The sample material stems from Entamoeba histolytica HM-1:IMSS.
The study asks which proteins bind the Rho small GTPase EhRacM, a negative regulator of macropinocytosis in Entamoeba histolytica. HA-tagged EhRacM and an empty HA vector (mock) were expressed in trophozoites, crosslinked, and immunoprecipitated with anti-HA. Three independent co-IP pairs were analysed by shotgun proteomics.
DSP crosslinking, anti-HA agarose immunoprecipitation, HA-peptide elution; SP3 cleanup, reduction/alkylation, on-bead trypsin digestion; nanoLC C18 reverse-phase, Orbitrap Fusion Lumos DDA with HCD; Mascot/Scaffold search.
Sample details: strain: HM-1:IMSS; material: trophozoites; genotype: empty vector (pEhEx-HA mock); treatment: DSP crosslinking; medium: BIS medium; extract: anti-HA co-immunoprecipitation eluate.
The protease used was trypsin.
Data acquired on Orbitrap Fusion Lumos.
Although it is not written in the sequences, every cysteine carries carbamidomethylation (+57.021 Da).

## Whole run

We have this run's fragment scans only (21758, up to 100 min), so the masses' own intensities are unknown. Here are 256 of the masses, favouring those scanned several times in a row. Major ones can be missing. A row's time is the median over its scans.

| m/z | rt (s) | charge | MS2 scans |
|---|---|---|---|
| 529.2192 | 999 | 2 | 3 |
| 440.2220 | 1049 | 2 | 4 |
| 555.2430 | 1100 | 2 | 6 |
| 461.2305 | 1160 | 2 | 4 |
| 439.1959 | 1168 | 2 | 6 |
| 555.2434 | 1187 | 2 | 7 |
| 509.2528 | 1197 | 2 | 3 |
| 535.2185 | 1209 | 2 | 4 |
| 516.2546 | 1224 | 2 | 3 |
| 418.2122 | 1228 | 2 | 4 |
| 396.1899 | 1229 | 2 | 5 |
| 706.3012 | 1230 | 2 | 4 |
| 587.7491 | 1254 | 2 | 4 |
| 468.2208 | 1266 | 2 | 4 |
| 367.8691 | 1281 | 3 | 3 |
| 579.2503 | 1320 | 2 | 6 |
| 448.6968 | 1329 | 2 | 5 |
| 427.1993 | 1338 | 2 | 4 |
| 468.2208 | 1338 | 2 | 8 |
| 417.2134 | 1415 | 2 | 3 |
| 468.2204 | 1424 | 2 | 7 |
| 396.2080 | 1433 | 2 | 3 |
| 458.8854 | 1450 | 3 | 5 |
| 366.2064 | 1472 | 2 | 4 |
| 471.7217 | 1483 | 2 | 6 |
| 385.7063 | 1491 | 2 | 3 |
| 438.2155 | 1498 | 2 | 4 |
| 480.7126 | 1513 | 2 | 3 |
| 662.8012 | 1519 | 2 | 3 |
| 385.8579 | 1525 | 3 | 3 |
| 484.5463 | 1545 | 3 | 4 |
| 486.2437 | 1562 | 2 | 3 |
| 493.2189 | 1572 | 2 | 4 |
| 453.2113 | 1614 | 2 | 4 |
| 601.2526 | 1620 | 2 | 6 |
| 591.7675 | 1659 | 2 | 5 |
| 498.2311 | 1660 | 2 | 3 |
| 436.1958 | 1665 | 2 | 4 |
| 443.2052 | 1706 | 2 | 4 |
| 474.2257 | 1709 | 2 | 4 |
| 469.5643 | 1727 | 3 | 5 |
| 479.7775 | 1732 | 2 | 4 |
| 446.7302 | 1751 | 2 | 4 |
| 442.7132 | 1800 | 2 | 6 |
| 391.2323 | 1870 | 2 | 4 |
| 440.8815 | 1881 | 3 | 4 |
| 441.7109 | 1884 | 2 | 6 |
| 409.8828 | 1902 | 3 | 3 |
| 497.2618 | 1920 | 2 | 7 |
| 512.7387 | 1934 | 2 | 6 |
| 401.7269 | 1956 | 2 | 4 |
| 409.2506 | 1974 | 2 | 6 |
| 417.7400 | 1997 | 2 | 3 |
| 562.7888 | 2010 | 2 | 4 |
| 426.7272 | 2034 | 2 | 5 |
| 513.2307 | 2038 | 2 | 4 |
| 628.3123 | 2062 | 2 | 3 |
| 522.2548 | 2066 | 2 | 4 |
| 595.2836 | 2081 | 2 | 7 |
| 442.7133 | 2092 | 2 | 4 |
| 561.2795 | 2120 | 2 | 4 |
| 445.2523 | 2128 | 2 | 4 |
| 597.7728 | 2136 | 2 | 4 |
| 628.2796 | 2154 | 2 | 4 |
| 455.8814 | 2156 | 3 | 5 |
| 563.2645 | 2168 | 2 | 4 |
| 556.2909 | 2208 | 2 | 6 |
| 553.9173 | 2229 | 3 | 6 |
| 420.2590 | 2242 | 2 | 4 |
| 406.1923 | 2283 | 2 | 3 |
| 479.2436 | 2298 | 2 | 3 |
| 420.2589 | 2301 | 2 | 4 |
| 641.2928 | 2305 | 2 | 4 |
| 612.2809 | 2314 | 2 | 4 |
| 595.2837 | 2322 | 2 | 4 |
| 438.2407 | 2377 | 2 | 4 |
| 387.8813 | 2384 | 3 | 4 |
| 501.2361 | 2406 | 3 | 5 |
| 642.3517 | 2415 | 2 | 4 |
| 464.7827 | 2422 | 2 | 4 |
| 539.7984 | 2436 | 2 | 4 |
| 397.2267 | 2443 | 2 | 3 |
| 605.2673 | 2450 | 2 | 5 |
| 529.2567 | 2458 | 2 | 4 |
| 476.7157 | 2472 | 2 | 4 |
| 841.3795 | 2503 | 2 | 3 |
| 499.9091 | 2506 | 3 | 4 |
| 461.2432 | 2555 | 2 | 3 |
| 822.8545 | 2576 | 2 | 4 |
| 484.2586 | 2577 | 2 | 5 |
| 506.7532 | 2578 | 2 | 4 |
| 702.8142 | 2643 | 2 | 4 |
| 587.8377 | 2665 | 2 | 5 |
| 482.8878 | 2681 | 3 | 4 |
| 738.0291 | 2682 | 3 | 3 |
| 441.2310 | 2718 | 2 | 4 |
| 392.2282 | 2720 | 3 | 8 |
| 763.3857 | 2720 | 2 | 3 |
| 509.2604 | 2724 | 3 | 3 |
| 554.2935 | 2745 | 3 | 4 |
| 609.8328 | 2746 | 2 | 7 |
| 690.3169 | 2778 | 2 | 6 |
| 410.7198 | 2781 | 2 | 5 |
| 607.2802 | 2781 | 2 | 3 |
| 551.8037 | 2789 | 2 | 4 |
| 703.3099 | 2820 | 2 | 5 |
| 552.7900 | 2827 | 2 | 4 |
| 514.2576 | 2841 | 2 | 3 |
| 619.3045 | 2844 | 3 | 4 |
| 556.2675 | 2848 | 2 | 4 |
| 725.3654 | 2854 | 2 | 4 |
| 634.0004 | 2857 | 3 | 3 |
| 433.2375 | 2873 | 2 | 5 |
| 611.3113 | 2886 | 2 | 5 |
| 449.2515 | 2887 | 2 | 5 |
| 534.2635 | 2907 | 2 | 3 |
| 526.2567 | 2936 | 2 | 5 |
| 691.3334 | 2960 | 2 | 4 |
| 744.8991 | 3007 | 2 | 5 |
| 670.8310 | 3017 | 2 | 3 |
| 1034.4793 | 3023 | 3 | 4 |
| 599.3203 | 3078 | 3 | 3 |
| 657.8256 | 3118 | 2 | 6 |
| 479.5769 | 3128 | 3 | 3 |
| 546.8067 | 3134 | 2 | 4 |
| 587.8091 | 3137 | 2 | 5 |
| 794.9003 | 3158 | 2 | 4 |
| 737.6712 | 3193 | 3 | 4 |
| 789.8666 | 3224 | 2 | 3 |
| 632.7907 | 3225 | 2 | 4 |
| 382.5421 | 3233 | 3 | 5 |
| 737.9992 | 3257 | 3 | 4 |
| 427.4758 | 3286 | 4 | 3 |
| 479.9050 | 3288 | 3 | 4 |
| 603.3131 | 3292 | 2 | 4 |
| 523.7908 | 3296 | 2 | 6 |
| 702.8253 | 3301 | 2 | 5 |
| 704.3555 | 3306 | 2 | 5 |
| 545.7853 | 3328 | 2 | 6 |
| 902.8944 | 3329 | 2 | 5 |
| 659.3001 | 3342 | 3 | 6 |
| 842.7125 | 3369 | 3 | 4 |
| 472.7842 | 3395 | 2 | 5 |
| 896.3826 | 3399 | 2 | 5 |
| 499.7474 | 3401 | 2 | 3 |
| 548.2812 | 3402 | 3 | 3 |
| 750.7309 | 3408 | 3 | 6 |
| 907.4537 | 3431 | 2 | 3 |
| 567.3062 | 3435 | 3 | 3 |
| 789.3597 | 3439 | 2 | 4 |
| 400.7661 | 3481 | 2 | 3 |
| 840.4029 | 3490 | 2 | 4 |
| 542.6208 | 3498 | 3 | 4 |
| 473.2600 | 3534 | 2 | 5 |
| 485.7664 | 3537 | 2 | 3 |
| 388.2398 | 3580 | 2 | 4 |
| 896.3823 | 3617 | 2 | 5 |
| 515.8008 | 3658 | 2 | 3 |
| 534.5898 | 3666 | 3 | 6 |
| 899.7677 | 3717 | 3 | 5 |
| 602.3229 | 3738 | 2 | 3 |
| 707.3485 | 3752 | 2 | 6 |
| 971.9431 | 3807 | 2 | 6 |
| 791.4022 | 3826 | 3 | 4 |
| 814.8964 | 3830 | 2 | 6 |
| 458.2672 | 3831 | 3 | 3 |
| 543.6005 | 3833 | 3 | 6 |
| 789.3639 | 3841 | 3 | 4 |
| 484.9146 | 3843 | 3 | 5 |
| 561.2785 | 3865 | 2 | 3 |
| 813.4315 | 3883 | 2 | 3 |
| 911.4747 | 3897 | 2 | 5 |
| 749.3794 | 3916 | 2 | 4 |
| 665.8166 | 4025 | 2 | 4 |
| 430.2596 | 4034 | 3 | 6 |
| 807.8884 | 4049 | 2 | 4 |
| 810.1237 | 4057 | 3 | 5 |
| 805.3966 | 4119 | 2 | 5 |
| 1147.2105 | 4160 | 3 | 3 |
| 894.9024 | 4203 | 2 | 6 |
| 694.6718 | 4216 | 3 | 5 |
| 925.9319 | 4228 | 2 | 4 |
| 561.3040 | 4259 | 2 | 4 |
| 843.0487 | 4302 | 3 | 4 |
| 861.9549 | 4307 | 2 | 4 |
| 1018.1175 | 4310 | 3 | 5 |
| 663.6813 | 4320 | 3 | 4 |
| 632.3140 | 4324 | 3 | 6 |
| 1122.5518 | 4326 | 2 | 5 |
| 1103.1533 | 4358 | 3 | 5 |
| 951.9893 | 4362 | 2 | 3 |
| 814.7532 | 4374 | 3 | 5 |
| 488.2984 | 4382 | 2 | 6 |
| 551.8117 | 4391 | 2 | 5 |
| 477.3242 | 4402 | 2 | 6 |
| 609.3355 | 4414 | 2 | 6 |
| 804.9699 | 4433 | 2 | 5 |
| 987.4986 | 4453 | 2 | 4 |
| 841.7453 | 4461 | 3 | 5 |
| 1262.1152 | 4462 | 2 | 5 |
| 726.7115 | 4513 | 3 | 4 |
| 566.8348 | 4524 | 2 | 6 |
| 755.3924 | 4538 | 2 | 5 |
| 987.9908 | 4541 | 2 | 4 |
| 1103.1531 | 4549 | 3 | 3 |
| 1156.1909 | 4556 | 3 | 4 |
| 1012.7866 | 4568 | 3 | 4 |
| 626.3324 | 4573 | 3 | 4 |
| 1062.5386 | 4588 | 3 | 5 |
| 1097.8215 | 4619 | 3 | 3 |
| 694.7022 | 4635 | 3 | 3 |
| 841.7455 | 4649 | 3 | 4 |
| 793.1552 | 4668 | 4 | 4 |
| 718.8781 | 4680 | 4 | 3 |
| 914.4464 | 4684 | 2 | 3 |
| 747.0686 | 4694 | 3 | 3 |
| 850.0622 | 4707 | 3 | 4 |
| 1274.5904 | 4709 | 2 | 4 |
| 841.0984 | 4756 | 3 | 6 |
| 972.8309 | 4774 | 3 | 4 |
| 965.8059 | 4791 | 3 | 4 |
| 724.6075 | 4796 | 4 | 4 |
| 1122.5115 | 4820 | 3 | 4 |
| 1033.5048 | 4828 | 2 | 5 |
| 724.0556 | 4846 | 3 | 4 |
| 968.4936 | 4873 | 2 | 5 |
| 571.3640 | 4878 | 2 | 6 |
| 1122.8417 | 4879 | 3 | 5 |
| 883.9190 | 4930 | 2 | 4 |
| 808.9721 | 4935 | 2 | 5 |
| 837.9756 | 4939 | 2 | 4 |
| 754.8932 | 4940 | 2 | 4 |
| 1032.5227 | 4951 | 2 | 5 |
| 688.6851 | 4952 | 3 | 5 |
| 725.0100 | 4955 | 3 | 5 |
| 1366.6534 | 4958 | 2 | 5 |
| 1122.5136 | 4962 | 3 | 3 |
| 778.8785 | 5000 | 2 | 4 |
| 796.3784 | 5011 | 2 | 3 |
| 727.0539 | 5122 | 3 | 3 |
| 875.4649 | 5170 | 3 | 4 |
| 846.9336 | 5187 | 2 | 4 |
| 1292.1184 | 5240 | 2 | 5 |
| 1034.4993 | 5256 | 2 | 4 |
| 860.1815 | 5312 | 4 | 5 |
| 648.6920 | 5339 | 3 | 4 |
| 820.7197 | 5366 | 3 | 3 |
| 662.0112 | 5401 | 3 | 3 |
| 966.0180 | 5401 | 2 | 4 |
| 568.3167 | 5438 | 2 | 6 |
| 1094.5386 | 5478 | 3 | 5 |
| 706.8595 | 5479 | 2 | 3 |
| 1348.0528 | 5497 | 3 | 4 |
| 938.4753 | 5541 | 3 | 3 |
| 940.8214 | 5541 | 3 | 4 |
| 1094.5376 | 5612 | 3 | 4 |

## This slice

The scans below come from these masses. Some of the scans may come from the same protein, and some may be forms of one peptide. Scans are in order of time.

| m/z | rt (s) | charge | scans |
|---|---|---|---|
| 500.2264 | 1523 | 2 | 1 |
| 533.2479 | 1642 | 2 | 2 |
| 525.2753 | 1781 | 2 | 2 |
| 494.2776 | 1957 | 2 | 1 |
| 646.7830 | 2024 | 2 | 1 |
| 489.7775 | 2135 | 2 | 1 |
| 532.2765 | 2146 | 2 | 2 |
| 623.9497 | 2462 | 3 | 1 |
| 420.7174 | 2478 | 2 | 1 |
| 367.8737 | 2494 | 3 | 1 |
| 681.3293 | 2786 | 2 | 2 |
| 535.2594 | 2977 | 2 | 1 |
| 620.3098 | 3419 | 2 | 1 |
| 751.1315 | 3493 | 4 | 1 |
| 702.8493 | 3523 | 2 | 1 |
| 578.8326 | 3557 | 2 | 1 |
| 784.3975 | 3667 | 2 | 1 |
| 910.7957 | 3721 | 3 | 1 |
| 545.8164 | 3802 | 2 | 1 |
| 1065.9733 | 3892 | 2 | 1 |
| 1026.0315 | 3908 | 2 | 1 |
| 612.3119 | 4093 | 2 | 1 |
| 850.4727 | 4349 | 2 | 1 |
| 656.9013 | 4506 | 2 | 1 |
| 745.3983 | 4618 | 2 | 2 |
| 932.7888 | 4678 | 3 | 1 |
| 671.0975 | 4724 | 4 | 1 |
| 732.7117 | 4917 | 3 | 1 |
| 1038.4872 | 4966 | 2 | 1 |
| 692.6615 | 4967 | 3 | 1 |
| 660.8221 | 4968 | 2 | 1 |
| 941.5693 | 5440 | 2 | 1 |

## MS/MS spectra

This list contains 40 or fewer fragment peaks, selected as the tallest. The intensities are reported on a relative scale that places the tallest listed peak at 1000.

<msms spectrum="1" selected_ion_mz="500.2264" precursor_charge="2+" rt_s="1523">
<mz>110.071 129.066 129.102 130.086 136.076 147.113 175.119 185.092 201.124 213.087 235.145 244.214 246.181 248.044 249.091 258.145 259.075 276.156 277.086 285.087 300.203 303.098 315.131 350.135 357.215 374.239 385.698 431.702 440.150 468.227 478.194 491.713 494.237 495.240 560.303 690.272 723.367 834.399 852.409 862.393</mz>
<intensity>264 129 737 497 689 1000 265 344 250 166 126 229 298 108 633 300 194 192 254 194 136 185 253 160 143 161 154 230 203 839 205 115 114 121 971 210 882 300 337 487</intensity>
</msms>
Assignment: M[+15.9949]EYGEQVK (prob. 99%)
Protein: Adhesin 112 (EhADH112) (EHI_181220, A0A8U0WNY2)
Explained peaks: {"y1-18": 129.102, "y1-17": 130.086, "immonium Y": 136.076, "y1": 147.113, "b2-64": 213.087, "y2": 246.181, "a2": 249.091, "b2-18": 259.075, "b2": 277.086, "int(GEQ)": 315.131, "int(EYG)": 350.135, "y3-17": 357.215, "y3": 374.239, "b3": 440.150, "precursor-64^2": 468.227, "int(YGEQ)": 478.194, "precursor-17^2": 491.713, "y5": 560.303, "b6-64": 690.272, "y6": 723.367, "y7-18": 834.399, "y7": 852.409}

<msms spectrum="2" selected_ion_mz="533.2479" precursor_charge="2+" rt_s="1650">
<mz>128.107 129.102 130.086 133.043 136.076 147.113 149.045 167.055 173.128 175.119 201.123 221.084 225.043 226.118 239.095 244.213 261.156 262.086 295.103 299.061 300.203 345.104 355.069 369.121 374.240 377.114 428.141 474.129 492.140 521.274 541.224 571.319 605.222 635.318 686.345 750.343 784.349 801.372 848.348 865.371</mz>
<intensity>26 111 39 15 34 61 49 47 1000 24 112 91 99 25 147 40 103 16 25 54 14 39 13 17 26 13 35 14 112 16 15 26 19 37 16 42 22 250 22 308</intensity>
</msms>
Assignment: SIDDNM[+15.9949]INK (prob. 99%)
Protein: Adhesin 112 (EhADH112) (EHI_181220, A0A8U0WNY2)
Explained peaks: {"y1-18": 129.102, "y1-17": 130.086, "y1": 147.113, "a2": 173.128, "b2": 201.123, "y2": 261.156, "int(NM[+15.9949])": 262.086, "int(DDN)": 345.104, "y3": 374.240, "int(DNM[+15.9949])": 377.114, "int(DDNM[+15.9949])": 492.140, "y4": 521.274, "y5-64": 571.319, "y5": 635.318, "y6-64": 686.345, "y6": 750.343, "y7-64": 801.372, "y7-17": 848.348, "y7": 865.371}

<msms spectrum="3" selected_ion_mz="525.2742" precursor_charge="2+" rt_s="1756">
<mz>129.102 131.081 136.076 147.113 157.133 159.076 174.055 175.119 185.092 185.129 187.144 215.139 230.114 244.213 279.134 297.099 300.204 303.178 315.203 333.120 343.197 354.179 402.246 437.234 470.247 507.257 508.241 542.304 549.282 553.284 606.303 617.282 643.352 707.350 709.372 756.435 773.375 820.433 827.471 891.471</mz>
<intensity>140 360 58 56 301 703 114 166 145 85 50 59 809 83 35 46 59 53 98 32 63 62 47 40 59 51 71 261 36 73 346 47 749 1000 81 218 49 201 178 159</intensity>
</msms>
Assignment: SAAITGM[+15.9949]VQR (prob. 99%)
Protein: Adhesin 112 (EhADH112) (EHI_181220, A0A8U0WNY2)
Explained peaks: {"a2": 131.081, "int(AI-28)": 157.133, "b2": 159.076, "y1": 175.119, "int(AI)": 185.129, "int(IT-28)": 187.144, "int(IT)": 215.139, "b3": 230.114, "y2": 303.178, "a4": 315.203, "b4": 343.197, "y6^2": 354.179, "y3": 402.246, "y8-18^2": 437.234, "y5-64": 542.304, "y4": 549.282, "y5": 606.303, "y6-64": 643.352, "y6": 707.350, "y7-64": 756.435, "y7": 820.433, "y8-64": 827.471, "y8": 891.471}

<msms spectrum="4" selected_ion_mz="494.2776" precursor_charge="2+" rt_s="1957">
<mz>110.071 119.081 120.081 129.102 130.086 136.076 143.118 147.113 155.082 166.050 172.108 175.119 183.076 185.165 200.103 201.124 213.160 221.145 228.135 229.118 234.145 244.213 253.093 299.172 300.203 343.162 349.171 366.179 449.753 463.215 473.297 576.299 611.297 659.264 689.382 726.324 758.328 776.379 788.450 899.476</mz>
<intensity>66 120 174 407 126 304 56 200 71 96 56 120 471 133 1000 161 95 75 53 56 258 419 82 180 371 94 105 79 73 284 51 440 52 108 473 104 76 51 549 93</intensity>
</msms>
Assignment: AQVILNDSK (prob. 99%)
Protein: Adhesin 112 (EhADH112) (EHI_181220, A0A8U0WNY2)
Explained peaks: {"y1-18": 129.102, "y1-17": 130.086, "y1": 147.113, "a2": 172.108, "b2-17": 183.076, "int(VI-28)": 185.165, "b2": 200.103, "int(VI)": 213.160, "int(QV)": 228.135, "y2": 234.145, "b3": 299.172, "int(LND)": 343.162, "y3": 349.171, "y8-18^2": 449.753, "y4": 463.215, "y5": 576.299, "y6": 689.382, "y7": 788.450, "y8-17": 899.476}

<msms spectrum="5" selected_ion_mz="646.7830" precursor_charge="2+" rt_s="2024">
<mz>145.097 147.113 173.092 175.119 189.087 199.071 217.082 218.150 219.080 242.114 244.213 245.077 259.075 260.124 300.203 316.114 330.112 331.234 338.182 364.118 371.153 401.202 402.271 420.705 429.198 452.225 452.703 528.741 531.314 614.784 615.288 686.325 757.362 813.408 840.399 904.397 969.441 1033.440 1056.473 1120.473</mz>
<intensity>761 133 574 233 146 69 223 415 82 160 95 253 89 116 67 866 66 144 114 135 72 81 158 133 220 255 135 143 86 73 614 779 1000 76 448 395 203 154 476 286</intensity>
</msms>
Assignment: TASEM[+15.9949]AAYNYR (prob. 99%)
Protein: Adhesin 112 (EhADH112) (EHI_181220, A0A8U0WNY2)
Explained peaks: {"a2": 145.097, "b2": 173.092, "y1": 175.119, "int(SE-28)": 189.087, "int(SE-18)": 199.071, "int(SE)": 217.082, "int(M[+15.9949]A)": 219.080, "b3-18": 242.114, "b3": 260.124, "y2": 338.182, "int(SEM[+15.9949])": 364.118, "b4-18": 371.153, "y7-64^2": 420.705, "y3": 452.225, "y7^2": 452.703, "precursor-64^2": 614.784, "y4": 615.288, "y5": 686.325, "y6": 757.362, "y7-64": 840.399, "y7": 904.397, "y8-64": 969.441, "y8": 1033.440, "y9-64": 1056.473, "y9": 1120.473}

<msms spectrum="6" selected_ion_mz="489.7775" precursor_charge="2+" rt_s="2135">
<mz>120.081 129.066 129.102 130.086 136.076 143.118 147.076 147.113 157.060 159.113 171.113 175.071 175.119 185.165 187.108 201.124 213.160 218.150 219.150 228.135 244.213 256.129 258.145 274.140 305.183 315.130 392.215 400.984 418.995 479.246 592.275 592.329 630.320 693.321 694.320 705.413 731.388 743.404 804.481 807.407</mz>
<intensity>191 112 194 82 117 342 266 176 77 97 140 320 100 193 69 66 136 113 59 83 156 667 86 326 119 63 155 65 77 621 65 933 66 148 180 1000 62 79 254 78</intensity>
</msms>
Assignment: SSVLLSSSAK (prob. 99%)
Protein: ATP/GTP-binding protein, putative (EHI_008100, C4LYE5)
Explained peaks: {"y1-18": 129.102, "y1-17": 130.086, "a2": 147.076, "y1": 147.113, "b2-18": 157.060, "int(SV-28)": 159.113, "b2": 175.071, "int(VL-28)": 185.165, "int(SV)": 187.108, "y2-17": 201.124, "int(VL)": 213.160, "y2": 218.150, "b3-18": 256.129, "b3": 274.140, "y3": 305.183, "y4": 392.215, "y5": 479.246, "y6": 592.329, "y7": 705.413, "y8": 804.481}

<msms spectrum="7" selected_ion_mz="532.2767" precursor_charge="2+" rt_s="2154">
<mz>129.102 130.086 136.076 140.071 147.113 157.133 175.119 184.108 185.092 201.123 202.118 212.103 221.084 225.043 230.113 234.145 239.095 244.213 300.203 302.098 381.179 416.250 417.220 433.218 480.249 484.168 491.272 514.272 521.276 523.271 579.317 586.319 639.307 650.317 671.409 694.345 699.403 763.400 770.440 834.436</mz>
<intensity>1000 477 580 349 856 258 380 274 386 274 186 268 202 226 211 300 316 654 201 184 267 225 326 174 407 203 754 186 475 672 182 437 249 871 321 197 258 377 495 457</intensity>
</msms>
Assignment: QTALENM[+15.9949]IK (prob. 99%)
Protein: Adhesin 112 (EhADH112) (EHI_181220, A0A8U0WNY2)
Explained peaks: {"y1-18": 129.102, "y1-17": 130.086, "y1": 147.113, "a2": 202.118, "b2-18": 212.103, "b2": 230.113, "y4": 521.276, "precursor-18^2": 523.271, "y5-64": 586.319, "b6-18": 639.307, "y5": 650.317, "y6-64": 699.403, "y6": 763.400, "y7-64": 770.440, "y7": 834.436}

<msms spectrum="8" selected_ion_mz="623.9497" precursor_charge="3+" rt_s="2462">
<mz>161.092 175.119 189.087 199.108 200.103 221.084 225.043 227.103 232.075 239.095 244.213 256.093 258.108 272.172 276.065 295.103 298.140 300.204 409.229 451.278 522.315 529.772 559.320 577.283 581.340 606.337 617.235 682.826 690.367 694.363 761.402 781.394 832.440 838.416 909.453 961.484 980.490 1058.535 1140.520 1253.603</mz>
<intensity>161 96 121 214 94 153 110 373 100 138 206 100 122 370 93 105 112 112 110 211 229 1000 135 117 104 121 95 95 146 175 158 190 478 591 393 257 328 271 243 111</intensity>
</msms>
Assignment: AADCAQLCAAGSGDLHPR (prob. 99%)
Protein: Adhesin 112 (EhADH112) (EHI_181220, A0A8U0WNY2)
Explained peaks: {"y1": 175.119, "int(AAG)": 200.103, "b3": 258.108, "y2": 272.172, "y3": 409.229, "y4": 522.315, "b6": 617.235, "y13-17^2": 682.826, "y6": 694.363, "y7": 781.394, "y8": 838.416, "y9": 909.453, "y10": 980.490, "y11": 1140.520, "y12": 1253.603}

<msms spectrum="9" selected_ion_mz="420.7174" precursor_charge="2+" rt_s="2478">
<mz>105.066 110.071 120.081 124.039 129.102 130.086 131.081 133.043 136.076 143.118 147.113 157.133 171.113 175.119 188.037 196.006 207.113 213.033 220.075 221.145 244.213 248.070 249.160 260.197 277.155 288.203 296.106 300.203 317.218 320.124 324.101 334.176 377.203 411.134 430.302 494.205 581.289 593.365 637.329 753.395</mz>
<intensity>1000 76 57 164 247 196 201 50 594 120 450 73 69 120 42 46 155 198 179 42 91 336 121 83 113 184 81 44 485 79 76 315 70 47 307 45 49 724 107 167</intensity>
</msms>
Assignment: SCYIGIK (prob. 99%)
Protein: ATP/GTP-binding protein, putative (EHI_008100, C4LYE5)
Explained peaks: {"y1-18": 129.102, "y1-17": 130.086, "immonium C(cam)": 133.043, "immonium Y": 136.076, "int(IG-28)": 143.118, "y1": 147.113, "int(IG)": 171.113, "a2": 220.075, "b2": 248.070, "int(YI-28)": 249.160, "y2": 260.197, "int(YI)": 277.155, "int(CY-28)": 296.106, "y3": 317.218, "int(CY)": 324.101, "int(YIG)": 334.176, "y6^2": 377.203, "b3": 411.134, "y4": 430.302, "int(CYIG)": 494.205, "y5": 593.365, "y6": 753.395}

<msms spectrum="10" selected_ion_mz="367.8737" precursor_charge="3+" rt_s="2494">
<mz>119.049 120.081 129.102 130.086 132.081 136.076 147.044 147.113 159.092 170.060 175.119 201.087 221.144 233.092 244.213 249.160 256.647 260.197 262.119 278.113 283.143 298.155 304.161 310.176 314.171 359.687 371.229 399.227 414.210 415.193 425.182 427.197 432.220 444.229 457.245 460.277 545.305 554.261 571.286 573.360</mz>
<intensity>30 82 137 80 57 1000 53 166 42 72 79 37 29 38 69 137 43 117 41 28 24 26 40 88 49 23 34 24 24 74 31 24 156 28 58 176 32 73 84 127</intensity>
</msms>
Assignment: WKEIIQER (prob. 90%)
Protein: Adhesin 112 (EhADH112) (EHI_181220, A0A8U0WNY2)
Explained peaks: {"immonium W": 159.092, "y1": 175.119, "b2-17": 298.155, "y2": 304.161, "y3-18": 414.210, "y3-17": 415.193, "b3-17": 427.197, "y3": 432.220, "b3": 444.229, "y4": 545.305}

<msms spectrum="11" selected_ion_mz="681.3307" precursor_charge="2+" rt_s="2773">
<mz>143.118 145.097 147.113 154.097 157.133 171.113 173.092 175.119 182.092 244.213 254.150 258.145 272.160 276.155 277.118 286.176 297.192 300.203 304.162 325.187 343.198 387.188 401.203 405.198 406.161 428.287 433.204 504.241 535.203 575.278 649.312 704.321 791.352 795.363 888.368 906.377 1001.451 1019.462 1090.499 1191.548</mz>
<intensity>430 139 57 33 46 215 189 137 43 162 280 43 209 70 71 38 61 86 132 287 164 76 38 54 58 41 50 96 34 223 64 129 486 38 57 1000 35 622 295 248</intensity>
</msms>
Assignment: GITALDSEAAEER (prob. 99%)
Protein: Adhesin 112 (EhADH112) (EHI_181220, A0A8U0WNY2)
Explained peaks: {"a2": 143.118, "int(TA-28)": 145.097, "b2": 171.113, "int(TA)": 173.092, "y1": 175.119, "b3-18": 254.150, "b3": 272.160, "int(ITA)": 286.176, "y2": 304.162, "b4-18": 325.187, "b4": 343.198, "int(ALDS)": 387.188, "int(TALD)": 401.203, "y3": 433.204, "y4": 504.241, "y5": 575.278, "y6": 704.321, "y7": 791.352, "y8-18": 888.368, "y8": 906.377, "y9-18": 1001.451, "y9": 1019.462, "y10": 1090.499, "y11": 1191.548}

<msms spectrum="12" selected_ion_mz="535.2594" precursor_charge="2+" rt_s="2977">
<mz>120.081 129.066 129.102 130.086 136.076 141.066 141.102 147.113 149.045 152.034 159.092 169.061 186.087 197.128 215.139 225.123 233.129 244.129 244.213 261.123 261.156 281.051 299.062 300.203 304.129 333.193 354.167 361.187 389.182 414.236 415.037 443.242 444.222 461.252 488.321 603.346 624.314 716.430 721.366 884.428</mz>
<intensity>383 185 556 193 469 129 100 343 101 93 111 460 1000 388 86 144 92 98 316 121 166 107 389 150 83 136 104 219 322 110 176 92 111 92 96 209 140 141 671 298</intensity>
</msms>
Assignment: GQYPYQWK (prob. 99%)
Protein: Adhesin 112 (EhADH112) (EHI_181220, A0A8U0WNY2)
Explained peaks: {"y1-18": 129.102, "y1-17": 130.086, "immonium Y": 136.076, "y1": 147.113, "immonium W": 159.092, "b2-17": 169.061, "b2": 186.087, "int(YP-28)": 233.129, "int(YP)": 261.123, "y2": 333.193, "y5^2": 361.187, "int(QYP)": 389.182, "y3-18": 443.242, "y3-17": 444.222, "y3": 461.252, "y4": 624.314, "y5": 721.366, "y6": 884.428}

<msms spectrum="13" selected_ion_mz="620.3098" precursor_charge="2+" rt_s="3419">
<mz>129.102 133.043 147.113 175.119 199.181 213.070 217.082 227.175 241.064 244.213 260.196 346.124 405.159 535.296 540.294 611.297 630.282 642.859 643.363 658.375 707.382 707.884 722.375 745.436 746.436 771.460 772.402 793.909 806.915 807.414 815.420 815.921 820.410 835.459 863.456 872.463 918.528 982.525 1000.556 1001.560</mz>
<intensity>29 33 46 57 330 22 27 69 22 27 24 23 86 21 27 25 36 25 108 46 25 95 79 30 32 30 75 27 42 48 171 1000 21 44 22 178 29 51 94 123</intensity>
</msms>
Assignment: CPFISM[+15.9949]EVIK (prob. 90%)
Protein: ATP/GTP-binding protein, putative (EHI_008100, C4LYE5)
Explained peaks: {"y1-18": 129.102, "a1": 133.043, "y1": 147.113, "y2": 260.196, "b3": 405.159, "y9^2": 540.294, "y6-64": 658.375, "y6": 722.375, "y7-64": 771.460, "y7": 835.459, "y8-64": 918.528, "y8": 982.525}

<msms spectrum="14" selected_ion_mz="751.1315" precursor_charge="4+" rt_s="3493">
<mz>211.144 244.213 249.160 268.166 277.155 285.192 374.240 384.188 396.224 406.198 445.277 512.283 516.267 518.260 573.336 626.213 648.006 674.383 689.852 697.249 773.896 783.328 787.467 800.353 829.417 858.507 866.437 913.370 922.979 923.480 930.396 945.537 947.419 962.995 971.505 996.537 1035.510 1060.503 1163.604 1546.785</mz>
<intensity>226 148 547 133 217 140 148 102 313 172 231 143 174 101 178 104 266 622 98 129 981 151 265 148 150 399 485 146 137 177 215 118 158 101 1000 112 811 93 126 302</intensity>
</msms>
Assignment: SLNNENAGFLPIGQPASQKPYVEEKDR (prob. 90%)
Protein: ATP/GTP-binding protein, putative (EHI_008100, C4LYE5)
Explained peaks: {"int(LP)": 211.144, "int(PIG)": 268.166, "int(QPAS)": 384.188, "int(PIGQ)": 396.224, "int(PASQK)": 512.283, "y13^3": 516.267, "y8^2": 518.260, "y17^3": 648.006, "y11^2": 689.852, "y13^2": 773.896, "b8-17": 783.328, "b8": 800.353, "y14-17^2": 829.417, "y15^2": 866.437, "y16^2": 922.979, "y16^2+i": 923.480, "b9-17": 930.396, "b9": 947.419, "y17-17^2": 962.995, "y17^2": 971.505, "y8": 1035.510, "b10": 1060.503, "y9": 1163.604, "y13": 1546.785}

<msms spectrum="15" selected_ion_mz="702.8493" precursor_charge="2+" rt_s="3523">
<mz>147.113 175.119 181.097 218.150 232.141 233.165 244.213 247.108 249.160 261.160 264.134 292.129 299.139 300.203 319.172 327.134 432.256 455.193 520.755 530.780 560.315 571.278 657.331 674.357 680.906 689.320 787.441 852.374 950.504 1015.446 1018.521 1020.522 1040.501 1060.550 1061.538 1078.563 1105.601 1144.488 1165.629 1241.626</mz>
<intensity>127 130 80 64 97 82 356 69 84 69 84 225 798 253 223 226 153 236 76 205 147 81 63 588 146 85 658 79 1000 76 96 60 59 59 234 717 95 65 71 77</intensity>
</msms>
Assignment: YYQYLNQLSGR (prob. 99%)
Protein: Adhesin 112 (EhADH112) (EHI_181220, A0A8U0WNY2)
Explained peaks: {"y1": 175.119, "y2": 232.141, "int(YQ-28)": 264.134, "int(YQ)": 292.129, "a2": 299.139, "y3": 319.172, "b2": 327.134, "y4": 432.256, "b3": 455.193, "y9-18^2": 530.780, "y5": 560.315, "y6-17": 657.331, "y6": 674.357, "y7": 787.441, "y8": 950.504, "y9-18": 1060.550, "y9-17": 1061.538, "y9": 1078.563, "y10": 1241.626}

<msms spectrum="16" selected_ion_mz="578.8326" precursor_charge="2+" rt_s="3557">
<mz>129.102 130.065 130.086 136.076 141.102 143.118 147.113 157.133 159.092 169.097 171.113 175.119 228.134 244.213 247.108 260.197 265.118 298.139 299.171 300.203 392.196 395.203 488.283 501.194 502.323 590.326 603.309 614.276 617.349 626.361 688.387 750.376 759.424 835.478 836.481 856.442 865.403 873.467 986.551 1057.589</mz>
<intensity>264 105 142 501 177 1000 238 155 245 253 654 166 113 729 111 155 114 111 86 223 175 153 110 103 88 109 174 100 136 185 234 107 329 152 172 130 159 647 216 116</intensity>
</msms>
Assignment: VAINAADEILK (prob. 99%)
Protein: Adhesin 112 (EhADH112) (EHI_181220, A0A8U0WNY2)
Explained peaks: {"y1-18": 129.102, "y1-17": 130.086, "a2": 143.118, "y1": 147.113, "b2": 171.113, "int(IN)": 228.134, "y2": 260.197, "int(AIN)": 299.171, "y4": 502.323, "y5": 617.349, "y6": 688.387, "y7": 759.424, "y8-17": 856.442, "y8": 873.467, "y9": 986.551, "y10": 1057.589}

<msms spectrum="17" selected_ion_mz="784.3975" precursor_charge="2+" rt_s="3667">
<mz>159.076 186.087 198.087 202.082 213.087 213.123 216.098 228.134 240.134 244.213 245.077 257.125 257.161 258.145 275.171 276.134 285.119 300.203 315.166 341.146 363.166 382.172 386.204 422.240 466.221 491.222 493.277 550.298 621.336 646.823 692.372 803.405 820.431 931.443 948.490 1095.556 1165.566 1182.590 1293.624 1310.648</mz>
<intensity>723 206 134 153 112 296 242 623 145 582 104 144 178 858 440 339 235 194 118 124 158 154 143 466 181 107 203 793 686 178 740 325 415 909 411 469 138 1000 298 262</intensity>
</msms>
Assignment: SAVQSFQQAAGAFQK (prob. 99%)
Protein: Adhesin 112 (EhADH112) (EHI_181220, A0A8U0WNY2)
Explained peaks: {"b2": 159.076, "int(QS-18)": 198.087, "int(QS)": 216.098, "int(VQ)": 228.134, "b3-18": 240.134, "int(QQ)": 257.125, "y2-18": 257.161, "b3": 258.145, "y2": 275.171, "int(FQ)": 276.134, "int(VQS)": 315.166, "int(QSF)": 363.166, "b4": 386.204, "y3": 422.240, "int(QSFQ)": 491.222, "y4": 493.277, "y5": 550.298, "y6": 621.336, "y12-18^2": 646.823, "y7": 692.372, "y8-17": 803.405, "y8": 820.431, "y9": 948.490, "y10": 1095.556, "y11-17": 1165.566, "y11": 1182.590, "b13": 1293.624, "y12": 1310.648}

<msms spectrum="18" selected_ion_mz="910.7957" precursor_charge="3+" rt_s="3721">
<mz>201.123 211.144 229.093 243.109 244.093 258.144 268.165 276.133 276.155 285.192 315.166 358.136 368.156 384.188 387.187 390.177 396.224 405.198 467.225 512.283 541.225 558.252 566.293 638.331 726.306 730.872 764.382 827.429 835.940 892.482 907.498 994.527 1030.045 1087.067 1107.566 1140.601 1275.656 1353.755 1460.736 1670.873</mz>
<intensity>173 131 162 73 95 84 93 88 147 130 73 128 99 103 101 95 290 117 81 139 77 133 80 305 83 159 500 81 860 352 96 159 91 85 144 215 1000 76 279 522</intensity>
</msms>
Relative to scan 14, the neutral mass is about 271.13 Da lighter. Shifted by that mass, divided by the ion's charge: that scan's y8 to 764.382 (y6 here), y9 to 892.482 (y7 here), y13 to 1275.656 (y11 here), y13^2 to 638.331 (y11^2 here), y15^2 to 730.872 (y13^2 here).
Assignment: SLNNENAGFLPIGQPASQKPYVEEK (prob. 99%)
Protein: ATP/GTP-binding protein, putative (EHI_008100, C4LYE5)
Explained peaks: {"b2": 201.123, "int(LP)": 211.144, "int(NN)": 229.093, "int(NAG)": 243.109, "int(NE)": 244.093, "y2-18": 258.144, "int(PIG)": 268.165, "int(AGF)": 276.133, "y2": 276.155, "b3": 315.166, "int(NNE)": 358.136, "int(QPAS)": 384.188, "y3-18": 387.187, "int(NAGF)": 390.177, "int(PIGQ)": 396.224, "y3": 405.198, "int(PASQK)": 512.283, "b5-17": 541.225, "b5": 558.252, "y11^2": 638.331, "b7-17": 726.306, "y13^2": 730.872, "y6": 764.382, "y15-17^2": 827.429, "y15^2": 835.940, "y7": 892.482, "y18^2": 994.527, "y19^2": 1030.045, "y20^2": 1087.067, "y9": 1107.566, "y11": 1275.656, "y13": 1460.736, "y15": 1670.873}

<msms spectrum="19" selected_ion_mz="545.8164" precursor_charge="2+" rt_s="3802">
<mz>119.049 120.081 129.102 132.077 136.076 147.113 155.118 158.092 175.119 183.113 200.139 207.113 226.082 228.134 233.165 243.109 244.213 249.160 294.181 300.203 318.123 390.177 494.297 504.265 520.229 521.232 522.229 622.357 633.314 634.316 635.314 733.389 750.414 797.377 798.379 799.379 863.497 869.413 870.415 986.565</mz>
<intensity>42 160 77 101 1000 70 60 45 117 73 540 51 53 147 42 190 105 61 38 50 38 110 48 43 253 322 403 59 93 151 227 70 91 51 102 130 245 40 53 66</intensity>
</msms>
Assignment: NIIQQSLFK (prob. 99%)
Protein: Adhesin 112 (EhADH112) (EHI_181220, A0A8U0WNY2)
Explained peaks: {"immonium F": 120.081, "y1-18": 129.102, "y1": 147.113, "a2": 200.139, "b2": 228.134, "y2": 294.181, "y4": 494.297, "y5": 622.357, "y6-17": 733.389, "y6": 750.414, "y7": 863.497}

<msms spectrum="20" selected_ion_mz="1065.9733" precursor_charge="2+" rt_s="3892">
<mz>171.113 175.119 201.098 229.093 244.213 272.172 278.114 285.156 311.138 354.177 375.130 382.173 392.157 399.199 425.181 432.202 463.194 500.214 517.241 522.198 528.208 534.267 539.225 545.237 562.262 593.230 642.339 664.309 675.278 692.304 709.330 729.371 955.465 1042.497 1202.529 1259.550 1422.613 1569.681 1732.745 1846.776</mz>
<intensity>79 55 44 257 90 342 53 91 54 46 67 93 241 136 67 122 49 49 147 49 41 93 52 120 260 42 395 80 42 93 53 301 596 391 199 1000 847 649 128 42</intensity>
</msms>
Assignment: AVNNYFYGCSPESPLCPR (prob. 99%)
Protein: ATP/GTP-binding protein, putative (EHI_008100, C4LYE5)
Explained peaks: {"b2": 171.113, "y1": 175.119, "int(NN-28)": 201.098, "int(NN)": 229.093, "y2": 272.172, "int(NY)": 278.114, "b3": 285.156, "int(YF)": 311.138, "b4-17": 382.173, "int(NNY)": 392.157, "b4": 399.199, "int(NYF)": 425.181, "y3": 432.202, "a5": 534.267, "int(NNYF)": 539.225, "b5-17": 545.237, "b5": 562.262, "y5": 642.339, "b6-17": 692.304, "b6": 709.330, "y6": 729.371, "y8": 955.465, "y9": 1042.497, "y10": 1202.529, "y11": 1259.550, "y12": 1422.613, "y13": 1569.681, "y14": 1732.745, "y15": 1846.776}

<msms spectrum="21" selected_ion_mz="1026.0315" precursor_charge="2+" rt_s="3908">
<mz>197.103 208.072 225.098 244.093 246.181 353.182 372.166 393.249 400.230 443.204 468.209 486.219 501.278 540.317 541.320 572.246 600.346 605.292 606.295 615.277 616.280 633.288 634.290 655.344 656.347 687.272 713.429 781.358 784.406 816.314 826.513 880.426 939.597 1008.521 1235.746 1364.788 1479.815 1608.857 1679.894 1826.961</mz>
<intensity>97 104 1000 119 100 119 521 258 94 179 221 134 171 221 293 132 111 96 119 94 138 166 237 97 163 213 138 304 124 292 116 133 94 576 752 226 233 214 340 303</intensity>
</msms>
Assignment: SHFAEDEPAQIILVTGPAR (prob. 99%)
Protein: ATP/GTP-binding protein, putative (EHI_008100, C4LYE5)
Explained peaks: {"a2": 197.103, "b2": 225.098, "b3": 372.166, "y4": 400.230, "b4": 443.204, "y5": 501.278, "b5": 572.246, "y6": 600.346, "b6": 687.272, "y7": 713.429, "b7": 816.314, "y8": 826.513, "y9": 939.597, "y12": 1235.746, "y13": 1364.788, "y14": 1479.815, "y15": 1608.857, "y16": 1679.894, "y17": 1826.961}

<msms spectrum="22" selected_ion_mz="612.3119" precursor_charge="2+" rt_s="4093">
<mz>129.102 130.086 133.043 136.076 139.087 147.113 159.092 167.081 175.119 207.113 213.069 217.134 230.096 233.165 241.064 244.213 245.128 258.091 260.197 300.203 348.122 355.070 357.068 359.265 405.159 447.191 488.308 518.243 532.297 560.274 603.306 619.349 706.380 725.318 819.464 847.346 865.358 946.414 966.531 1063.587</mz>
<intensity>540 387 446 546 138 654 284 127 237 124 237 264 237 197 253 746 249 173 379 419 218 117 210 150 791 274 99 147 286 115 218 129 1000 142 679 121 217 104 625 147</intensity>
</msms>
Against scan 13, this peptide measures about 16.00 Da lighter. Shared peaks include that scan's b3, y1 and y2. Shifted by that mass, divided by the ion's charge: that scan's y6 to 706.380, y7 to 819.464, y8 to 966.531, y9^2 to 532.297.
Assignment: CPFISMEVIK (prob. 99%)
Protein: ATP/GTP-binding protein, putative (EHI_008100, C4LYE5)
Explained peaks: {"y1-18": 129.102, "y1-17": 130.086, "a1": 133.043, "y1": 147.113, "int(PF-28)": 217.134, "a2": 230.096, "int(PF)": 245.128, "b2": 258.091, "y2": 260.197, "int(SME)": 348.122, "y3": 359.265, "b3": 405.159, "int(SMEV)": 447.191, "y4": 488.308, "b4": 518.243, "y9^2": 532.297, "precursor-18^2": 603.306, "y5": 619.349, "y6": 706.380, "y7": 819.464, "b7-18": 847.346, "b7": 865.358, "b8-18": 946.414, "y8": 966.531, "y9": 1063.587}

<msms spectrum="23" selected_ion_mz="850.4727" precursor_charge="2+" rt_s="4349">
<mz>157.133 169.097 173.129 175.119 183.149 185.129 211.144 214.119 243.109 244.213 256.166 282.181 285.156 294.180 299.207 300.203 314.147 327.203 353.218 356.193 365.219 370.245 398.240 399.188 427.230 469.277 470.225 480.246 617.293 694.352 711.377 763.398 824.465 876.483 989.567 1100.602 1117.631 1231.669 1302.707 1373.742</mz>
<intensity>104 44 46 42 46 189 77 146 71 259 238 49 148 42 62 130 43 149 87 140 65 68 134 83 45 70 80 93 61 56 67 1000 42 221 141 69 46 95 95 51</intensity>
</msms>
Assignment: LAAAAANQLIPSVDAFK (prob. 99%)
Protein: Adhesin 112 (EhADH112) (EHI_181220, A0A8U0WNY2)
Explained peaks: {"a2": 157.133, "int(IP-28)": 183.149, "b2": 185.129, "int(IP)": 211.144, "int(AAA)": 214.119, "int(NQ)": 243.109, "b3": 256.166, "int(AAAA)": 285.156, "y2": 294.180, "a4": 299.207, "int(ANQ)": 314.147, "b4": 327.203, "int(NQL)": 356.193, "y3": 365.219, "a5": 370.245, "b5": 398.240, "int(PSVD)": 399.188, "int(ANQL)": 427.230, "b6": 469.277, "int(PSVDA)": 470.225, "y4": 480.246, "int(PSVDAF)": 617.293, "b8-17": 694.352, "b8": 711.377, "y7": 763.398, "b9": 824.465, "y8": 876.483, "y9": 989.567, "y10-17": 1100.602, "y10": 1117.631, "y11": 1231.669, "y12": 1302.707, "y13": 1373.742}

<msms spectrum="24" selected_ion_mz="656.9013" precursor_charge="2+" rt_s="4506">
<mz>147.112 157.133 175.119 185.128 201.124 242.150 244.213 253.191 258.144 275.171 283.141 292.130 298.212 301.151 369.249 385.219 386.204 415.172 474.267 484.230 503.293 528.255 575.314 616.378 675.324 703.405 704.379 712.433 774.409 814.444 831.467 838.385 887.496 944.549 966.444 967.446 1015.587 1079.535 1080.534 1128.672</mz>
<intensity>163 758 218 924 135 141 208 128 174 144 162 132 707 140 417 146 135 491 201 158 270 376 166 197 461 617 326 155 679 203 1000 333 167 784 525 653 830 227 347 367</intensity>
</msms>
Assignment: AILALQSLSQLR (prob. 99%)
Protein: Adhesin 112 (EhADH112) (EHI_181220, A0A8U0WNY2)
Explained peaks: {"a2": 157.133, "y1": 175.119, "b2": 185.128, "int(SL)": 201.124, "int(LQ)": 242.150, "b3": 298.212, "b4": 369.249, "y4": 503.293, "y5": 616.378, "y6": 703.405, "y7-17": 814.444, "y7": 831.467, "y8": 944.549, "y9": 1015.587, "y10": 1128.672}

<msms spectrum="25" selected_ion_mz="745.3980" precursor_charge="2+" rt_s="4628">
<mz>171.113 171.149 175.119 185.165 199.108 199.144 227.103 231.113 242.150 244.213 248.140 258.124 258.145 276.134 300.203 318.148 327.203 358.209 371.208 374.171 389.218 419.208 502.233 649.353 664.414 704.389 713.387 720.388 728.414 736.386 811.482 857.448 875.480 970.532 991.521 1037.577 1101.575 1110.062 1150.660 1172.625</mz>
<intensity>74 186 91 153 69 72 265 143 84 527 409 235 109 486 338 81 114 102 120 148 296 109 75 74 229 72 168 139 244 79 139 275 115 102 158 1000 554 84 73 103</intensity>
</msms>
Assignment: QFIPEFPVIPM[+15.9949]R (prob. 99%)
Protein: Adhesin 112 (EhADH112) (EHI_181220, A0A8U0WNY2)
Explained peaks: {"y1": 175.119, "a2": 248.140, "b2-18": 258.124, "b2": 276.134, "b3-18": 371.208, "int(PEF)": 374.171, "b3": 389.218, "y3": 419.208, "y6-64": 664.414, "y6": 728.414, "precursor-18^2": 736.386, "y7-64": 811.482, "y7": 875.480, "y9-64": 1037.577, "y9": 1101.575, "y10-64": 1150.660}

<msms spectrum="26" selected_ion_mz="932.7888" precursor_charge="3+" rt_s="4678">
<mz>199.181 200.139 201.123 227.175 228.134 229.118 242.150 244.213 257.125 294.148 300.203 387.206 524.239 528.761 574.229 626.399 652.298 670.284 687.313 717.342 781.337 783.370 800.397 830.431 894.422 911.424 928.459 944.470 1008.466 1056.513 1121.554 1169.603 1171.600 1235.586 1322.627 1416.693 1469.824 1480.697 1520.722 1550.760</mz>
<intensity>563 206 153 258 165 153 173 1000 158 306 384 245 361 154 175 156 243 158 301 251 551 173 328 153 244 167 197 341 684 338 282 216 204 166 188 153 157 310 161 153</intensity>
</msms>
Assignment: LLCEGNIQQLFGTSNINIEQTEM[+15.9949]K (prob. 99%)
Protein: Adhesin 112 (EhADH112) (EHI_181220, A0A8U0WNY2)
Explained peaks: {"a2": 199.181, "int(NI-28)": 200.139, "b2": 227.175, "int(NI)": 228.134, "int(IQ)": 242.150, "int(QQ)": 257.125, "y2": 294.148, "b3": 387.206, "y4": 524.239, "y5": 652.298, "b6-17": 670.284, "b6": 687.313, "y6-64": 717.342, "y6": 781.337, "b7-17": 783.370, "b7": 800.397, "y7-64": 830.431, "y7": 894.422, "b8-17": 911.424, "b8": 928.459, "y8-64": 944.470, "y8": 1008.466, "b9": 1056.513, "y9": 1121.554, "b10": 1169.603, "y10-64": 1171.600, "y10": 1235.586, "y11": 1322.627, "y13-64": 1416.693, "y13": 1480.697}

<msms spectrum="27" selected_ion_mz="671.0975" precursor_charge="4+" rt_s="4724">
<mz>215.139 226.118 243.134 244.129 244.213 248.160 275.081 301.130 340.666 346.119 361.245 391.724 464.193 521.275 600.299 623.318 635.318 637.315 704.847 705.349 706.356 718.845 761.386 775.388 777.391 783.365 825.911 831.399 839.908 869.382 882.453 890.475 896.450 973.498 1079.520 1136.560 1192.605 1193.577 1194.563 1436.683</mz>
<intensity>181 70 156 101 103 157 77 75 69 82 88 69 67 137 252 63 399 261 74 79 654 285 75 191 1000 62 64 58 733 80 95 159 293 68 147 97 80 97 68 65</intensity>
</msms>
Assignment: IEDKNPLYYHYIELLAANCLTK (prob. 99%)
Protein: ATP/GTP-binding protein, putative (EHI_008100, C4LYE5)
Explained peaks: {"a2": 215.139, "b2": 243.134, "int(DK)": 244.129, "y2": 248.160, "int(NC)": 275.081, "int(YH)": 301.130, "b6-17^2": 340.666, "int(ANC)": 346.119, "y3": 361.245, "int(YYH)": 464.193, "y4": 521.275, "b5": 600.299, "y5": 635.318, "b10^2": 637.315, "y6": 706.356, "b11^2": 718.845, "b12^2": 775.388, "y7": 777.391, "b13-17^2": 831.399, "b13^2": 839.908, "y8": 890.475, "b14^2": 896.450, "b8": 973.498, "b9": 1136.560, "b11": 1436.683}

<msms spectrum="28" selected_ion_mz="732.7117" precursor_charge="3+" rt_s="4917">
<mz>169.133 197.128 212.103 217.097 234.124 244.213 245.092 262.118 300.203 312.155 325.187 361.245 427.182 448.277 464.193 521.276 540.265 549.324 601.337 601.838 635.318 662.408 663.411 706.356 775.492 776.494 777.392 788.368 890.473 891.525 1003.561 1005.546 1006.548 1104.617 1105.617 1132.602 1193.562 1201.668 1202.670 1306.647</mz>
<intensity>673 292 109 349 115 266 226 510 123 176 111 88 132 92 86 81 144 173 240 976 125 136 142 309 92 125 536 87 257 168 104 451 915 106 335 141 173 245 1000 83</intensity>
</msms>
Against scan 27, this peptide measures about 485.25 Da lighter. Recurring here: scan 27's y3, y4, y5, y6, y7 and y8.
Assignment: NPLYYHYIELLAANCLTK (prob. 99%)
Protein: ATP/GTP-binding protein, putative (EHI_008100, C4LYE5)
Explained peaks: {"b2": 212.103, "b3": 325.187, "y3": 361.245, "int(YYH)": 464.193, "y4": 521.276, "y5": 635.318, "y6": 706.356, "y7": 777.392, "b6": 788.368, "y8": 890.473, "y9": 1003.561, "y10": 1132.602, "b9": 1193.562, "b10": 1306.647}
Apparently also in the isolation window: FNPVDDLLTSTLK (2+), giving b2 262.118, y4 448.277, y5 549.324, y6 662.408, y7 775.492, y9 1005.546, y10 1104.617, y11 1201.668

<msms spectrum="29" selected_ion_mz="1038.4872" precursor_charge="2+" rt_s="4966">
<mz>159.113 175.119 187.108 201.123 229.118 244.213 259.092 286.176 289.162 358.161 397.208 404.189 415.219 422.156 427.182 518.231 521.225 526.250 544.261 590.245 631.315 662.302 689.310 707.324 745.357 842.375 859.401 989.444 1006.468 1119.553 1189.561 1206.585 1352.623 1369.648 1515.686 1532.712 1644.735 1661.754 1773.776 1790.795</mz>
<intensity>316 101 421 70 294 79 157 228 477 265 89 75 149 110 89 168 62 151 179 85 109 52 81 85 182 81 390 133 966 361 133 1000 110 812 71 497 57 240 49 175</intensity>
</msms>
Assignment: SVVEEYYSIFNNLNDNR (prob. 99%)
Protein: ATP/GTP-binding protein, putative (EHI_008100, C4LYE5)
Explained peaks: {"a2": 159.113, "y1": 175.119, "b2": 187.108, "int(SI)": 201.123, "int(VE)": 229.118, "int(EE)": 259.092, "b3": 286.176, "y2": 289.162, "int(VEE)": 358.161, "b4-18": 397.208, "y3": 404.189, "b4": 415.219, "int(EEY)": 422.156, "y4": 518.231, "int(VEEY)": 521.225, "b5-18": 526.250, "b5": 544.261, "y5": 631.315, "b6-18": 689.310, "b6": 707.324, "y6": 745.357, "y7-17": 842.375, "y7": 859.401, "y8-17": 989.444, "y8": 1006.468, "y9": 1119.553, "y10-17": 1189.561, "y10": 1206.585, "y11-17": 1352.623, "y11": 1369.648, "y12-17": 1515.686, "y12": 1532.712, "y13-17": 1644.735, "y13": 1661.754, "y14-17": 1773.776, "y14": 1790.795}

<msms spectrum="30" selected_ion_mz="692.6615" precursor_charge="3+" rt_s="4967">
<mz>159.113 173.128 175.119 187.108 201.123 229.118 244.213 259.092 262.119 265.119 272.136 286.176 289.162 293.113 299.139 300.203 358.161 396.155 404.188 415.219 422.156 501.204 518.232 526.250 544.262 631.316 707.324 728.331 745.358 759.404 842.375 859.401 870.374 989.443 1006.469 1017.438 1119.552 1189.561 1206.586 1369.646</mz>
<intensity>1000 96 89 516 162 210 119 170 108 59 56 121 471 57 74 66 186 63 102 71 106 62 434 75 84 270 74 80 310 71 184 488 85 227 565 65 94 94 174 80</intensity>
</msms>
The same neutral mass as scan 29, at another charge and at about the same time. Recurring here: that scan's y4, y5, y6, y7, y8, y9, y10 and y11.
Assignment: SVVEEYYSIFNNLNDNR (prob. 99%)
Protein: ATP/GTP-binding protein, putative (EHI_008100, C4LYE5)
Explained peaks: {"a2": 159.113, "int(SI-28)": 173.128, "y1": 175.119, "b2": 187.108, "int(SI)": 201.123, "int(VE)": 229.118, "int(EE)": 259.092, "int(FN)": 262.119, "int(EY-28)": 265.119, "y2-17": 272.136, "b3": 286.176, "y2": 289.162, "int(EY)": 293.113, "int(VEE)": 358.161, "y3": 404.188, "b4": 415.219, "int(EEY)": 422.156, "y4-17": 501.204, "y4": 518.232, "b5-18": 526.250, "b5": 544.262, "y5": 631.316, "b6": 707.324, "y6-17": 728.331, "y6": 745.358, "y7-17": 842.375, "y7": 859.401, "y8-17": 989.443, "y8": 1006.469, "y9": 1119.552, "y10-17": 1189.561, "y10": 1206.586, "y11": 1369.646}

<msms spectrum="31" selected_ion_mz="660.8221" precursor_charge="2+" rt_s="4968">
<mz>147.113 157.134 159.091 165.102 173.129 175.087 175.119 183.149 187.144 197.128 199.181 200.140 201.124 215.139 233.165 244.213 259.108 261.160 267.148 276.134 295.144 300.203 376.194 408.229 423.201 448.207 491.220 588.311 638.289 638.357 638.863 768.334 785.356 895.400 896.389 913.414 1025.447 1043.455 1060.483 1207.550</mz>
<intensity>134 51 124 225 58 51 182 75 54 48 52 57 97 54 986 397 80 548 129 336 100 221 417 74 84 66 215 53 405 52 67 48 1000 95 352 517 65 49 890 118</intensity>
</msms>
Assignment: LFFQFFDSNR (prob. 99%)
Protein: SMP-LTD domain-containing protein (EHI_192750, C4M915)
Explained peaks: {"y1": 175.119, "a2": 233.165, "b2": 261.160, "int(FF-28)": 267.148, "int(FQ)": 276.134, "int(FF)": 295.144, "y3": 376.194, "b3": 408.229, "int(FFQ)": 423.201, "y7-18^2": 448.207, "y4": 491.220, "y5": 638.289, "y6-17": 768.334, "y6": 785.356, "y7-18": 895.400, "y7-17": 896.389, "y7": 913.414, "y8-17": 1043.455, "y8": 1060.483, "y9": 1207.550}

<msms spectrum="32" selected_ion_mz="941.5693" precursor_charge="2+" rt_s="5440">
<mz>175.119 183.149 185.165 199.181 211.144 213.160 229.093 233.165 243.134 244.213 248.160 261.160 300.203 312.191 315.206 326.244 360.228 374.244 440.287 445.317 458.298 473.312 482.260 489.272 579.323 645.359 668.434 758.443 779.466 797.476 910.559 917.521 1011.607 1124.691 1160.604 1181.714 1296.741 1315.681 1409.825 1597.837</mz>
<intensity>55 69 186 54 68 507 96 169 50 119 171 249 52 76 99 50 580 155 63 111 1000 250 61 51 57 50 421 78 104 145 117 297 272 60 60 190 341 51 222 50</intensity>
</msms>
Assignment: VLFLIDGLTIEPIPLTK (prob. 99%)
Protein: SMP-LTD domain-containing protein (EHI_192750, C4M915)
Explained peaks: {"int(PI-28)": 183.149, "a2": 185.165, "int(PI)": 211.144, "b2": 213.160, "int(LF-28)": 233.165, "int(IE)": 243.134, "y2": 248.160, "int(LF)": 261.160, "int(PLT)": 312.191, "b3": 360.228, "int(LFL)": 374.244, "y4-18": 440.287, "a4": 445.317, "y4": 458.298, "b4": 473.312, "int(FLID)": 489.272, "y6": 668.434, "b7": 758.443, "y7-18": 779.466, "y7": 797.476, "y8": 910.559, "y9": 1011.607, "y10": 1124.691, "y11": 1181.714, "y12": 1296.741, "y13": 1409.825}

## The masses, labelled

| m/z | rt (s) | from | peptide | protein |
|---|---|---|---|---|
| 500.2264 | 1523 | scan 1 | M[+15.9949]EYGEQVK | Adhesin 112 (EhADH112) (A0A8U0WNY2) |
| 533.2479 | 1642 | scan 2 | SIDDNM[+15.9949]INK | Adhesin 112 (EhADH112) (A0A8U0WNY2) |
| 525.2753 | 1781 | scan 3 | SAAITGM[+15.9949]VQR | Adhesin 112 (EhADH112) (A0A8U0WNY2) |
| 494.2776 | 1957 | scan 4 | AQVILNDSK | Adhesin 112 (EhADH112) (A0A8U0WNY2) |
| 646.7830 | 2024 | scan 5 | TASEM[+15.9949]AAYNYR | Adhesin 112 (EhADH112) (A0A8U0WNY2) |
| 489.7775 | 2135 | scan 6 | SSVLLSSSAK | ATP/GTP-binding protein, putative (C4LYE5) |
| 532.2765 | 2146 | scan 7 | QTALENM[+15.9949]IK | Adhesin 112 (EhADH112) (A0A8U0WNY2) |
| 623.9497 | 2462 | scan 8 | AADCAQLCAAGSGDLHPR | Adhesin 112 (EhADH112) (A0A8U0WNY2) |
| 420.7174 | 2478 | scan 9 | SCYIGIK | ATP/GTP-binding protein, putative (C4LYE5) |
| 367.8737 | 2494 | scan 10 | WKEIIQER | Adhesin 112 (EhADH112) (A0A8U0WNY2) |
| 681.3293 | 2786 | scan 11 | GITALDSEAAEER | Adhesin 112 (EhADH112) (A0A8U0WNY2) |
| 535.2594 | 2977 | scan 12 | GQYPYQWK | Adhesin 112 (EhADH112) (A0A8U0WNY2) |
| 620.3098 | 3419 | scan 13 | CPFISM[+15.9949]EVIK | ATP/GTP-binding protein, putative (C4LYE5) |
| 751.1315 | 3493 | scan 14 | SLNNENAGFLPIGQPASQKPYVEEKDR | ATP/GTP-binding protein, putative (C4LYE5) |
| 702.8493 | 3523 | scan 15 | YYQYLNQLSGR | Adhesin 112 (EhADH112) (A0A8U0WNY2) |
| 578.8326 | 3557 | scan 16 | VAINAADEILK | Adhesin 112 (EhADH112) (A0A8U0WNY2) |
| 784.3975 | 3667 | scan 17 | SAVQSFQQAAGAFQK | Adhesin 112 (EhADH112) (A0A8U0WNY2) |
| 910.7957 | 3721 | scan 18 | SLNNENAGFLPIGQPASQKPYVEEK | ATP/GTP-binding protein, putative (C4LYE5) |
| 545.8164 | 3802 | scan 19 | NIIQQSLFK | Adhesin 112 (EhADH112) (A0A8U0WNY2) |
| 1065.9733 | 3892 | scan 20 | AVNNYFYGCSPESPLCPR | ATP/GTP-binding protein, putative (C4LYE5) |
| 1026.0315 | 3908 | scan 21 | SHFAEDEPAQIILVTGPAR | ATP/GTP-binding protein, putative (C4LYE5) |
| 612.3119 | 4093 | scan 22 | CPFISMEVIK | ATP/GTP-binding protein, putative (C4LYE5) |
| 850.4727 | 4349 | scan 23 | LAAAAANQLIPSVDAFK | Adhesin 112 (EhADH112) (A0A8U0WNY2) |
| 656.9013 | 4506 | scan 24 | AILALQSLSQLR | Adhesin 112 (EhADH112) (A0A8U0WNY2) |
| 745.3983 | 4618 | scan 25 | QFIPEFPVIPM[+15.9949]R | Adhesin 112 (EhADH112) (A0A8U0WNY2) |
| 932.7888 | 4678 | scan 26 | LLCEGNIQQLFGTSNINIEQTEM[+15.9949]K | Adhesin 112 (EhADH112) (A0A8U0WNY2) |
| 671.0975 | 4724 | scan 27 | IEDKNPLYYHYIELLAANCLTK | ATP/GTP-binding protein, putative (C4LYE5) |
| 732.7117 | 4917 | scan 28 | NPLYYHYIELLAANCLTK | ATP/GTP-binding protein, putative (C4LYE5) |
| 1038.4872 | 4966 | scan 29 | SVVEEYYSIFNNLNDNR | ATP/GTP-binding protein, putative (C4LYE5) |
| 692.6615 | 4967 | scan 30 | SVVEEYYSIFNNLNDNR | ATP/GTP-binding protein, putative (C4LYE5) |
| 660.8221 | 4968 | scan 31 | LFFQFFDSNR | SMP-LTD domain-containing protein (C4M915) |
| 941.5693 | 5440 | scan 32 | VLFLIDGLTIEPIPLTK | SMP-LTD domain-containing protein (C4M915) |

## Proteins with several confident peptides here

- Scans 1, 2, 3, 4, 5, 7, 8, 10, 11, 12, 15, 16, 17, 19, 23, 24, 25 and 26: 18 peptides of Adhesin 112 (EhADH112) (EHI_181220, A0A8U0WNY2). These scans cover residues 4-15, 39-50, 69-79, 140-172, 206-222, 260-267, 364-372, 437-449, 453-460, 462-472, 487-495, 505-545, 580-588, 602-611 and 614-624 of its 687 residues.
- Scans 6, 9, 13, 14, 18, 20, 21, 22, 27, 28, 29 and 30: 10 peptides of ATP/GTP-binding protein, putative (EHI_008100, C4LYE5). These scans cover residues 74-116, 187-208, 224-233, 293-320 and 326-352 of its 429 residues.
- Scans 31 and 32: 2 peptides of SMP-LTD domain-containing protein (EHI_192750, C4M915). These scans cover residues 102-118 and 275-284 of its 509 residues.